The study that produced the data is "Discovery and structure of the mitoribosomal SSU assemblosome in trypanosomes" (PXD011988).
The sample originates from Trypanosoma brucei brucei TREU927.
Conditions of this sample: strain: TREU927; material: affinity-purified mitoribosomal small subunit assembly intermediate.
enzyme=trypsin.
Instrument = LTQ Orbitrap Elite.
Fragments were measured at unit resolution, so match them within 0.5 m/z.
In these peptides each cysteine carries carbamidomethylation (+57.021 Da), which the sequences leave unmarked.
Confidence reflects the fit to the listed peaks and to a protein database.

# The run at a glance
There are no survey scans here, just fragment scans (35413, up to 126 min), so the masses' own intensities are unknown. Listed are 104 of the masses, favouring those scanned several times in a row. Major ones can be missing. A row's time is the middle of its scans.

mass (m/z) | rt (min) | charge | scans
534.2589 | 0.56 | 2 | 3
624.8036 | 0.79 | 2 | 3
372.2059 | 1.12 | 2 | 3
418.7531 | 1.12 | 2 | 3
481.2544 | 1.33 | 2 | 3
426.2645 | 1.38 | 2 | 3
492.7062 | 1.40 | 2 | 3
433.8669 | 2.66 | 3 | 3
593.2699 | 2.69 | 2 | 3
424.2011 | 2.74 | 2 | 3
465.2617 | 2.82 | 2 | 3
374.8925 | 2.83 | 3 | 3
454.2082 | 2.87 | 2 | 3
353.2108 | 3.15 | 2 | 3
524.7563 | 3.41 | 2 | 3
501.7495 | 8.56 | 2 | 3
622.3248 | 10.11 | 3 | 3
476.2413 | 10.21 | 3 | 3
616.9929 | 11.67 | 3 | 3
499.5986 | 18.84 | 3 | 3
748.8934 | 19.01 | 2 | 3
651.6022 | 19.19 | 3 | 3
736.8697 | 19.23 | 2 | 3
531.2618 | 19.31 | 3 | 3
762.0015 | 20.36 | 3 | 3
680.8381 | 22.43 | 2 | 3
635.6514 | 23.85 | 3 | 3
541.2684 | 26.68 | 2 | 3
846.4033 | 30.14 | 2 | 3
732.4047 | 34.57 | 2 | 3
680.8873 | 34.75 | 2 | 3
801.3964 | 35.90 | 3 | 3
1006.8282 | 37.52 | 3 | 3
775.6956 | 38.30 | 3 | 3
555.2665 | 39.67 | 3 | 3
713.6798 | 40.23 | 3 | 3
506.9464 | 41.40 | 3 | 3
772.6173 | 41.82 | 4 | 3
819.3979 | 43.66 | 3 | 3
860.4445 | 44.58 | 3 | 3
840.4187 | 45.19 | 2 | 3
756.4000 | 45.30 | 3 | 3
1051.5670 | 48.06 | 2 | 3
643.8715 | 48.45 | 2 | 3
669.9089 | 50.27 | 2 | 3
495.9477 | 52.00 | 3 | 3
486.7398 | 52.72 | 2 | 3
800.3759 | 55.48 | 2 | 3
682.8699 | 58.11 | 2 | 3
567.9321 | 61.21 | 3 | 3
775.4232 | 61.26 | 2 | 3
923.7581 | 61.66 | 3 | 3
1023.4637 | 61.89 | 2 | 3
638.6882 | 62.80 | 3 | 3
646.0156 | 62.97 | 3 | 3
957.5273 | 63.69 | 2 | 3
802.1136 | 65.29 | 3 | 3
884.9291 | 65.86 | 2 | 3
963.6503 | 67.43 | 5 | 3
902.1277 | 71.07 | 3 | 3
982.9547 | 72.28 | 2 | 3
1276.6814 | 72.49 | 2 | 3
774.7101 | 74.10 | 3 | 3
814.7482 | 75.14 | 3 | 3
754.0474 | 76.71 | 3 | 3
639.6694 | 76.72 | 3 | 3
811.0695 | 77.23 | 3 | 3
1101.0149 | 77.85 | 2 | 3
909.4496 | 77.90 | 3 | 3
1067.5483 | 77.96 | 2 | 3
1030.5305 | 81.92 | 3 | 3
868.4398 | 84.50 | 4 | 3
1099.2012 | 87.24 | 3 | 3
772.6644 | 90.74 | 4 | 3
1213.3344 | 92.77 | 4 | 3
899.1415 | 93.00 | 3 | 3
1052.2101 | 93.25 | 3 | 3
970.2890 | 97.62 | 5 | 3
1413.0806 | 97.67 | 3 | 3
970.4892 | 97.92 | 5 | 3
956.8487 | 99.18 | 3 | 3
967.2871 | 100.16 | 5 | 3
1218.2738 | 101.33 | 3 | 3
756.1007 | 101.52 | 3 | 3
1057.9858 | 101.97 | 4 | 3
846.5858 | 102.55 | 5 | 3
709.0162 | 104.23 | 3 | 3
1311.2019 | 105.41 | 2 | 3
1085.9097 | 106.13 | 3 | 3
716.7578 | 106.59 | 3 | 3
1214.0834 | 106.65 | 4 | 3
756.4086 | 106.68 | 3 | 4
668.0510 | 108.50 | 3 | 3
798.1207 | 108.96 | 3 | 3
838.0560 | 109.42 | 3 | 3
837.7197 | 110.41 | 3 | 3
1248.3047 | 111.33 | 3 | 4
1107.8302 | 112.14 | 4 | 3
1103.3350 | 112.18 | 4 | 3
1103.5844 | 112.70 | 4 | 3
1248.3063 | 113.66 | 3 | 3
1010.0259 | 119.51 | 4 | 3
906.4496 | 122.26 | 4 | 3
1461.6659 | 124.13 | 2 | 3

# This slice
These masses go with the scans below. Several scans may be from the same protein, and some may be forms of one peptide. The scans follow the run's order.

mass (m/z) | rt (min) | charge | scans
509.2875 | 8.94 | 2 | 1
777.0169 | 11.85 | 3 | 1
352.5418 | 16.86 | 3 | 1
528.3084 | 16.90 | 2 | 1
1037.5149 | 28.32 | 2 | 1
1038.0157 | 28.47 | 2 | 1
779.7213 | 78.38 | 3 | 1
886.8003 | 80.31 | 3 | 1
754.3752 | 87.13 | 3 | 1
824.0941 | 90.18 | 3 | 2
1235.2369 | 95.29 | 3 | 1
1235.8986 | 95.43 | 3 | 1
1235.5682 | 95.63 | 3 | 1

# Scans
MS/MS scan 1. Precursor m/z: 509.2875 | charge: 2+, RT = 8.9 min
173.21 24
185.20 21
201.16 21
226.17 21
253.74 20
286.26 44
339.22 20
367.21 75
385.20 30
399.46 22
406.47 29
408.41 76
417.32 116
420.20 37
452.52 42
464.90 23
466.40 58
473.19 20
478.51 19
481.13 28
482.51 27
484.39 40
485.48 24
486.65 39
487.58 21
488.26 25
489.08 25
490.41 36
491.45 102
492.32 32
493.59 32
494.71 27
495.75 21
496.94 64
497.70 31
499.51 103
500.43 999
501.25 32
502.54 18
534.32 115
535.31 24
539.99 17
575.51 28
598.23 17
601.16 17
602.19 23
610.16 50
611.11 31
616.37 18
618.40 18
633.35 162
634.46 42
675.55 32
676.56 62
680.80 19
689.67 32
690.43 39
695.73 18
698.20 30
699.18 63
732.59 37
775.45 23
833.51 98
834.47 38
Peak labels:
- 420.20: y4
- 534.32: y5 +N
- 633.35: y6 +V
- 833.51: y8 +TV
- 417.32: y8²⁺
- 185.20: b2 +LA
- 286.26: b3 +T
- 385.20: b4 +V
- 484.39: b5 +V
- 466.40: b5-H2O
- 500.43: prec-H2O²⁺
- 535.31: y5+i
- 634.46: y6+i
- 834.47: y8+i
Ranked matches:
  LATVVNSTGR | almost certain

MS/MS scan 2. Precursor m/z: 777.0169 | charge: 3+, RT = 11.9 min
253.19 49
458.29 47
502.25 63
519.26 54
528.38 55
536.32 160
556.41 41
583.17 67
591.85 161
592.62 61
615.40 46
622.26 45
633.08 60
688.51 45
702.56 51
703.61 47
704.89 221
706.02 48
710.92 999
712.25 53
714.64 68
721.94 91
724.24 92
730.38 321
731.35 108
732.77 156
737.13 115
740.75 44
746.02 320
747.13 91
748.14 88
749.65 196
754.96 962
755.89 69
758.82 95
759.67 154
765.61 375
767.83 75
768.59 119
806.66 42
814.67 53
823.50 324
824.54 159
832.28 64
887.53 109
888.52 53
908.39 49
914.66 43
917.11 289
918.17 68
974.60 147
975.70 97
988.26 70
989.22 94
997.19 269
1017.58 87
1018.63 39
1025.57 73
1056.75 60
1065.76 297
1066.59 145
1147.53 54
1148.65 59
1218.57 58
Peak labels:
- 502.25: y4
- 615.40: y5 +I
- 702.56: y6 +S
- 887.53: y8 +GQ
- 974.60: y9 +S
- 556.41: y10²⁺ +H
- 591.85: y11²⁺ +A
- 749.65: y14²⁺ +TVD
- 917.11: y17²⁺ +GYD
- 997.19: y18²⁺ +C
- 1065.76: y19²⁺ +H
- 710.92: y19³⁺
- 832.28: b7
- 1147.53: b10 +TVD
- 1218.57: b11 +A
- 721.94: b13²⁺ +HS
- 914.66: b17²⁺
- 536.32: b5-H2O
- 975.70: y9+i
Ranked matches:
  AQHCGYDTVDAHSGQSIAQQR | almost certain

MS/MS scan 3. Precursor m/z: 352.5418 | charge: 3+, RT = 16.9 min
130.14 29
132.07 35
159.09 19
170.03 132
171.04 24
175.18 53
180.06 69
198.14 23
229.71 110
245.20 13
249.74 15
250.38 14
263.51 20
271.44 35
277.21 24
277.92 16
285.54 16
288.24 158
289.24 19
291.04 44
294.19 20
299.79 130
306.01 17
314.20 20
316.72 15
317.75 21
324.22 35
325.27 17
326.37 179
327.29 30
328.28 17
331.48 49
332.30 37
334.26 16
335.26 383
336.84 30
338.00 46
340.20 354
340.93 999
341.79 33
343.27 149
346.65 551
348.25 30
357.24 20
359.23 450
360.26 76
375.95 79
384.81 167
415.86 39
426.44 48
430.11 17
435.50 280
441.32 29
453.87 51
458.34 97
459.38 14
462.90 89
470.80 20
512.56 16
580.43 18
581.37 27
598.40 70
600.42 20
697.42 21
Peak labels:
- 175.18: y1 +R
- 288.24: y2 +L
- 359.23: y3 +A
- 458.34: y4 +V
- 229.71: y4²⁺
- 357.24: y7²⁺ +PGT
- 435.50: y8²⁺ +R
- 343.27: b2 +WR
- 598.40: b5 +PGT
- 697.42: b6 +V
- 384.81: b7²⁺ +A
- 581.37: b5-NH3
- 340.20: b6-H2O²⁺
- 299.79: b5²⁺ or y6-H2O²⁺
- 346.65: prec-H2O³⁺
- 360.26: y3+i
- 459.38: y4+i
Ranked matches:
  WRPGTVALR | almost certain

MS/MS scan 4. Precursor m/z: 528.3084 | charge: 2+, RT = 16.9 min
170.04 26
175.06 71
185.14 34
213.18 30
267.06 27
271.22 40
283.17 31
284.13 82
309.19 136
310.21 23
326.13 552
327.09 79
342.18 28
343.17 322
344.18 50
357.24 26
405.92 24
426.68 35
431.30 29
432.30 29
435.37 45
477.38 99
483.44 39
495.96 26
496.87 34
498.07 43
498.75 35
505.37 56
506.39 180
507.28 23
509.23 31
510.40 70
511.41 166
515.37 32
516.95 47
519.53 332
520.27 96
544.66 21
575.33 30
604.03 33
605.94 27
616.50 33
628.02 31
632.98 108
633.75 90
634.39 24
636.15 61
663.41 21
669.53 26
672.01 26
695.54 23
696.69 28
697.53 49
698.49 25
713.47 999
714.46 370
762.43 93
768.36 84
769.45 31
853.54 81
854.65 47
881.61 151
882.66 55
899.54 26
The same neutral mass as scan 3, in a different charge state and at about the same time. Shared peaks include scan 3's b2, b6 and y1.
Peak labels:
- 175.06: y1 +R
- 616.50: y6
- 309.19: y6²⁺
- 713.47: y7 +P
- 343.17: b2 +WR
- 697.53: b6
- 768.36: b7 +A
- 881.61: b8 +L
- 342.18: y3-NH3
- 326.13: b2-NH3
- 853.54: a8
- 519.53: prec-H2O²⁺
- 520.27: prec-NH3²⁺
- 698.49: b6+i
- 714.46: y7+i
- 769.45: b7+i
- 882.66: b8+i
Ranked matches:
  WRPGTVALR | almost certain

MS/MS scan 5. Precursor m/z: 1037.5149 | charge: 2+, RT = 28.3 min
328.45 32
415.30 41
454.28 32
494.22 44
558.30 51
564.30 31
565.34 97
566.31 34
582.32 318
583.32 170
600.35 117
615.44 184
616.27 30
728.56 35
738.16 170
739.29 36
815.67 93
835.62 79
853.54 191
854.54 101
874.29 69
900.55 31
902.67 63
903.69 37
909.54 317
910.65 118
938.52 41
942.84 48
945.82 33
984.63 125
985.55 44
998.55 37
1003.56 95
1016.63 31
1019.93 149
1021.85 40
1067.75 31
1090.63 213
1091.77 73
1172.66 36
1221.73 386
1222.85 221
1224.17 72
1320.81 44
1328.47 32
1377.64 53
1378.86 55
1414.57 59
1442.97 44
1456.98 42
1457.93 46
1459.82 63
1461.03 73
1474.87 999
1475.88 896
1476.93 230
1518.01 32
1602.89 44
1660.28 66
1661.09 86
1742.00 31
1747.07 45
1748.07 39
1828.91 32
Peak labels:
- 815.67: y7
- 902.67: y8 +S
- 738.16: y12²⁺
- 415.30: b5
- 1172.66: b11
- 582.32: b7-NH3
- 903.69: y8+i
Ranked matches:
  KGSAASPSWYHSAQDAVRR | less likely

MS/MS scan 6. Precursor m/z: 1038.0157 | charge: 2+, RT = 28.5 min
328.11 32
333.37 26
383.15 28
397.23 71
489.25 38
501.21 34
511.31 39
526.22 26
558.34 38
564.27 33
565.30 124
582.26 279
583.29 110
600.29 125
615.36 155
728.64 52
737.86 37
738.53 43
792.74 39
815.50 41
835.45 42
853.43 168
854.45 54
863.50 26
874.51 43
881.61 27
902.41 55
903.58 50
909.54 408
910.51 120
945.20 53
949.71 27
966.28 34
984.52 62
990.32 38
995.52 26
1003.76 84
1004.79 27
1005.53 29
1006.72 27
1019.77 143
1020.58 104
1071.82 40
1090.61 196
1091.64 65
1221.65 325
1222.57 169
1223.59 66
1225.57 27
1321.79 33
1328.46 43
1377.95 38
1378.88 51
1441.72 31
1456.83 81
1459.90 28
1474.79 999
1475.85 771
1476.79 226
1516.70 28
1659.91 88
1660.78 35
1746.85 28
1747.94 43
Peak labels:
- 501.21: y4
- 815.50: y7 +AQD
- 902.41: y8 +S
- 1475.85: y12
- 738.53: y12²⁺
- 1659.91: y14 +SP
- 945.20: y17²⁺ +SAA
- 397.23: b5-H2O
- 582.26: b7-NH3
- 1441.72: b14-NH3
- 583.29: b7-NH3+i
- 1476.79: y12+i
- 1660.78: y14+i
Ranked matches:
  KGSAASPSWYHSAQDAVRR via the M+1 peak | more likely than not

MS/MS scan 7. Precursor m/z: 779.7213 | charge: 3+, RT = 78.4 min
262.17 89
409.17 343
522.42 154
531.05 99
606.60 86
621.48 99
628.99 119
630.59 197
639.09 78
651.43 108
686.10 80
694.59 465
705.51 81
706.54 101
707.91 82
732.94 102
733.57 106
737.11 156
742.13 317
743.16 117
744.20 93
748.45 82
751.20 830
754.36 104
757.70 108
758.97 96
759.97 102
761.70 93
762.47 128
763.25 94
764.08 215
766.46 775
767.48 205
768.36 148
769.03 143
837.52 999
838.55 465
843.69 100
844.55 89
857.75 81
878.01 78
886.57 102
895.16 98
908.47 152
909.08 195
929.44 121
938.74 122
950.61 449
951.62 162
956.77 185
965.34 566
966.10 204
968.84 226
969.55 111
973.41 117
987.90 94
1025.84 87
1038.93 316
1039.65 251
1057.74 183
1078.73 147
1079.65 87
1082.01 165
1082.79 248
Peak labels: -
Ranked matches: none found

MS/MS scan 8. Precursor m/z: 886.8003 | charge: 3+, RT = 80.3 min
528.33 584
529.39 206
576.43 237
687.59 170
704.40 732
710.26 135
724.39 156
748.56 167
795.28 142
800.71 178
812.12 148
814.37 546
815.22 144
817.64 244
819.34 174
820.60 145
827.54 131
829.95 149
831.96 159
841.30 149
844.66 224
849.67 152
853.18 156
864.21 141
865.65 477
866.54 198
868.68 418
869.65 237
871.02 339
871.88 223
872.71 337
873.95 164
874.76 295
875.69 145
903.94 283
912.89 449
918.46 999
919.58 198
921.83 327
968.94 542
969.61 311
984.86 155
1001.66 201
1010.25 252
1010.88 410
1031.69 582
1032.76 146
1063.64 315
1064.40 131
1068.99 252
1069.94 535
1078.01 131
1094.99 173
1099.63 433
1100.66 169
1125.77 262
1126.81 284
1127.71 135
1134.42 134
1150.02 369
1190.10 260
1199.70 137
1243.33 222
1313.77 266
Peak labels:
- 576.43: y5
- 704.40: y6 +Q
- 817.64: y7 +I
- 918.46: y8 +T
- 1031.69: y9 +I
- 829.95: y15²⁺
- 528.33: b5
- 724.39: b7 +PV
- 1099.63: b10 +EFV
- 814.37: b15²⁺
- 871.02: b16²⁺ +I
- 921.83: b17²⁺ +T
- 1150.02: b21²⁺
- 529.39: b5+i
- 919.58: y8+i
- 1032.76: y9+i
- 1100.66: b10+i
Ranked matches:
  YGPPLPVEFVAENDVITIQNTVSR | highly likely

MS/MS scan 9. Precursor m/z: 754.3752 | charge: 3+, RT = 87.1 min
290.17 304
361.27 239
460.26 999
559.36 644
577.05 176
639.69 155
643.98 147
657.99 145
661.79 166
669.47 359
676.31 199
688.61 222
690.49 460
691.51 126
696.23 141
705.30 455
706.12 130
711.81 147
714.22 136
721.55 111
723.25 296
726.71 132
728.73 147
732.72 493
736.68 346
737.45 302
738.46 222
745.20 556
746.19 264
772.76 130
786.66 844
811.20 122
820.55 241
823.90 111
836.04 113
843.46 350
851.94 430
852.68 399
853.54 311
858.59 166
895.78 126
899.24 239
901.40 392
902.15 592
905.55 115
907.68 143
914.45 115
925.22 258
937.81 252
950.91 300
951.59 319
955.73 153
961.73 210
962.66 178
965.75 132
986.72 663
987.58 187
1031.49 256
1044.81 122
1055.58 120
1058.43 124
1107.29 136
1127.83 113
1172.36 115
Peak labels:
- 290.17: y2 +DR
- 361.27: y3 +A
- 460.26: y4 +V
- 559.36: y5 +V
- 690.49: y6 +M
- 1031.49: y18²⁺
- 669.47: b12²⁺
- 705.30: b13²⁺ +A
- 786.66: b14²⁺ +Y
- 851.94: b15²⁺ +M
- 901.40: b16²⁺ +V
- 950.91: b17²⁺ +V
- 986.72: b18²⁺ +A
- 691.51: y6+i
Ranked matches:
  SLIDTLLHGEEEAYMVVADR | highly likely

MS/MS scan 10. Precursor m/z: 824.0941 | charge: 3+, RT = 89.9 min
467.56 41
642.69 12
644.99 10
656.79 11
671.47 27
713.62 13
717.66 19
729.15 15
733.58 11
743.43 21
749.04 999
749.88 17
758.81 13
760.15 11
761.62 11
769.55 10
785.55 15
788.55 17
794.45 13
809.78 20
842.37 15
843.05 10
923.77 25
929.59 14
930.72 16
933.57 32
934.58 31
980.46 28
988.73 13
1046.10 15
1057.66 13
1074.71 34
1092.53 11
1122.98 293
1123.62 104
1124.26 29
Peak labels: -
Ranked matches: unassigned

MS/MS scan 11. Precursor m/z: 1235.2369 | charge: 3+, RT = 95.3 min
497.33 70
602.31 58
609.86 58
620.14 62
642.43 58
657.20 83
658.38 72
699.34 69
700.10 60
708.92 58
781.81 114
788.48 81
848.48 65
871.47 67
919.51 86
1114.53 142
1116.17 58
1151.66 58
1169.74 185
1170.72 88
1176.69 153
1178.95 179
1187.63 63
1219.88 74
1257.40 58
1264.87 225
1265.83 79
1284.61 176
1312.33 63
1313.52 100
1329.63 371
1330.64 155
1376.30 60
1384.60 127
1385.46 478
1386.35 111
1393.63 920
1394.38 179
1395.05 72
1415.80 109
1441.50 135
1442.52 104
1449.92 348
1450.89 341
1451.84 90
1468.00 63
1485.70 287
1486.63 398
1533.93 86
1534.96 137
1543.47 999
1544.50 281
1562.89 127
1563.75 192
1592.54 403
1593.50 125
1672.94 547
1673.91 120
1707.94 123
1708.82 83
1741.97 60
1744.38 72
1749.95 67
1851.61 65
Peak labels:
- 497.33: y4
- 1169.74: y10
- 1284.61: y11 +D
- 1415.80: y12 +M
- 1562.89: y13 +F
- 1114.53: y19²⁺
- 1178.95: y20²⁺ +E
- 1264.87: y22²⁺ +AT
- 1393.63: y24²⁺ +QE
- 1449.92: y25²⁺ +I
- 1485.70: y26²⁺ +A
- 1592.54: y28²⁺ +VD
- 1707.94: y30²⁺ +AC
- 919.51: b9
- 1176.69: b11 +QE
- 1741.97: b16
- 1151.66: y10-H2O
- 1533.93: y27-H2O²⁺
- 602.31: b6-H2O
- 788.48: b8-H2O
- 1170.72: y10+i
Ranked matches:
  MSAACVDAIQEATETYITSVFMDANLCTLHANR | almost certain

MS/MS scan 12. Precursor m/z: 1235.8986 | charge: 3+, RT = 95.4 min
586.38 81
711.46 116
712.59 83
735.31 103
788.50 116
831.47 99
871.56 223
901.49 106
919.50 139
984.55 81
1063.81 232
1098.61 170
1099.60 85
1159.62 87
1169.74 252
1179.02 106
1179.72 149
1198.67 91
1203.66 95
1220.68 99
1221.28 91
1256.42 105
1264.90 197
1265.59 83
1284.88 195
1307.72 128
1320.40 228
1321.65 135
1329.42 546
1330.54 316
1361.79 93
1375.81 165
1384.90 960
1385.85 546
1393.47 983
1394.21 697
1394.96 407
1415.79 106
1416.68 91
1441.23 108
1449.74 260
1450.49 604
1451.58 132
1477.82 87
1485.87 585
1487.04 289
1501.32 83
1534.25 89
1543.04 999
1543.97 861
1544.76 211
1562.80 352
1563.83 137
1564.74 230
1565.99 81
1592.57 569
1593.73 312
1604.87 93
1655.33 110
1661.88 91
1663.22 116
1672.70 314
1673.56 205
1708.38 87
Peak labels:
- 711.46: y6
- 871.56: y7 +C
- 984.55: y8 +L
- 1098.61: y9 +N
- 1169.74: y10 +A
- 1284.88: y11 +D
- 1415.79: y12 +M
- 1562.80: y13 +F
- 1661.88: y14 +V
- 831.47: y14²⁺
- 1063.81: y18²⁺
- 1179.02: y20²⁺ +ET
- 1264.90: y22²⁺ +AT
- 1329.42: y23²⁺ +E
- 1393.47: y24²⁺ +Q[Deamidated]
- 1450.49: y25²⁺ +I
- 1485.87: y26²⁺ +A
- 1543.04: y27²⁺ +D
- 1592.57: y28²⁺ +V
- 1672.70: y29²⁺ +C
- 1708.38: y30²⁺ +A
- 735.31: b7
- 919.50: b9 +AI
- 1604.87: b29²⁺
- 1320.40: y23-H2O²⁺
- 1384.90: y24-H2O²⁺
- 788.50: b8-H2O
- 901.49: b9-H2O
- 1159.62: b11-H2O
- 1099.60: y9+i
- 1416.68: y12+i
- 1563.83: y13+i
Ranked matches:
  MSAACVDAIQ[Deamidated]EATETYITSVFMDANLCTLHANR via the M+1 peak | about even
  MSAACVDAIQEATETYITSVFMDAN[Deamidated]LCTLHANR via the M+1 peak | less likely
  MSAACVDAIQEATETYITSVFMDANLCTLHANR via the M+2 peak | less likely

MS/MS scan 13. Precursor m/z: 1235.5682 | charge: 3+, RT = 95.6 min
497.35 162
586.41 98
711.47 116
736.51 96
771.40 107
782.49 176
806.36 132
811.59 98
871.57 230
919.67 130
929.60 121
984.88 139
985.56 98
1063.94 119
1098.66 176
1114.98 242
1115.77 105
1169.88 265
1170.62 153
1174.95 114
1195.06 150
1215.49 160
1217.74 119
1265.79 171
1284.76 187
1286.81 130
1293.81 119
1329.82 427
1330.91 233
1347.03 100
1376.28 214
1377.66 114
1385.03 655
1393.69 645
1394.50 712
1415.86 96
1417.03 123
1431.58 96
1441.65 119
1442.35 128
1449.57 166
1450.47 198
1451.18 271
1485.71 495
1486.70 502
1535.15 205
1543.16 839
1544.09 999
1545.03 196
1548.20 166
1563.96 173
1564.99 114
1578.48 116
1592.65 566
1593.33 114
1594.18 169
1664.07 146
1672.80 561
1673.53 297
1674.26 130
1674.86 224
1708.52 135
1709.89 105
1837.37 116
Compared with scan 11, this peptide measures about 0.99 Da heavier. The peaks in common include that scan's y4, y19²⁺, y24²⁺, y26²⁺ and y28²⁺.
Peak labels:
- 497.35: y4
- 711.47: y6 +TL
- 1170.62: y10
- 782.49: y13²⁺ +FMD
- 1063.94: y18²⁺
- 1114.98: y19²⁺ +T
- 1329.82: y23²⁺
- 1393.69: y24²⁺ +Q
- 929.60: y24³⁺
- 1450.47: y25²⁺ +I
- 1485.71: y26²⁺ +A
- 1543.16: y27²⁺ +D
- 1592.65: y28²⁺ +V
- 1672.80: y29²⁺ +C
- 1708.52: y30²⁺ +A
- 806.36: b8
- 1578.48: b15
- 1548.20: b28²⁺
- 1673.53: b30²⁺ +LH
- 871.57: y7 or b16²⁺
Ranked matches:
  MSAACVDAIQEATETYITSVFMDAN[Deamidated]LCTLHANR | more likely than not

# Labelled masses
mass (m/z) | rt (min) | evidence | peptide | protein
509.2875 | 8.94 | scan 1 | LATVVNSTGR | Tb03.27C5.230
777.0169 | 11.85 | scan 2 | AQHCGYDTVDAHSGQSIAQQR | Tb03.27C5.230
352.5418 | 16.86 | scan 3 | WRPGTVALR | Histone H3 variant (Q387X7)
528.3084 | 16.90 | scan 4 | WRPGTVALR | Histone H3 variant (Q387X7)
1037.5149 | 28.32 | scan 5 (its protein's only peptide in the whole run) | KGSAASPSWYHSAQDAVRR (only a guess) | ATP-dependent RNA helicase, putative (Q385X9), if the peptide is right (rests on one peptide)
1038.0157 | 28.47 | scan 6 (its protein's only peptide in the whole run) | KGSAASPSWYHSAQDAVRR via the M+1 peak (uncertain) | ATP-dependent RNA helicase, putative (Q385X9), if the peptide is right (rests on one peptide)
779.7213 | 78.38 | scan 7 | unassigned | -
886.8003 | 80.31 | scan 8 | YGPPLPVEFVAENDVITIQNTVSR | Tb03.27C5.230
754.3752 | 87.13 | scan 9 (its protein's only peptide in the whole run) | SLIDTLLHGEEEAYMVVADR | PD-(D/E)XK endonuclease-like domain-containing protein (Q38C24) (rests on one peptide)
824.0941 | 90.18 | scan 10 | unassigned | -
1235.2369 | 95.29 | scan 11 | MSAACVDAIQEATETYITSVFMDANLCTLHANR | Histone H3 variant (Q387X7)
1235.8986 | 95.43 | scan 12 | MSAACVDAIQ[Deamidated]EATETYITSVFMDANLCTLHANR via the M+1 peak (uncertain) | Histone H3 variant (Q387X7)
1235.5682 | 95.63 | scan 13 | MSAACVDAIQEATETYITSVFMDAN[Deamidated]LCTLHANR (uncertain) | Histone H3 variant (Q387X7), if the peptide is right

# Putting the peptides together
- Scans 1, 2 and 8: 3 peptides of Uncharacterized protein (Tb03.27C5.230, Q57ZM6). These scans cover residues 19-28, 114-134 and 146-169 of its 300 residues.
- Scans 3, 4, 11 and 12: 2 peptides of Histone H3 variant (Tb10.61.1090, Q387X7). These scans cover residues 45-53 and 88-120 of its 139 residues. Scan 13 may belong here too.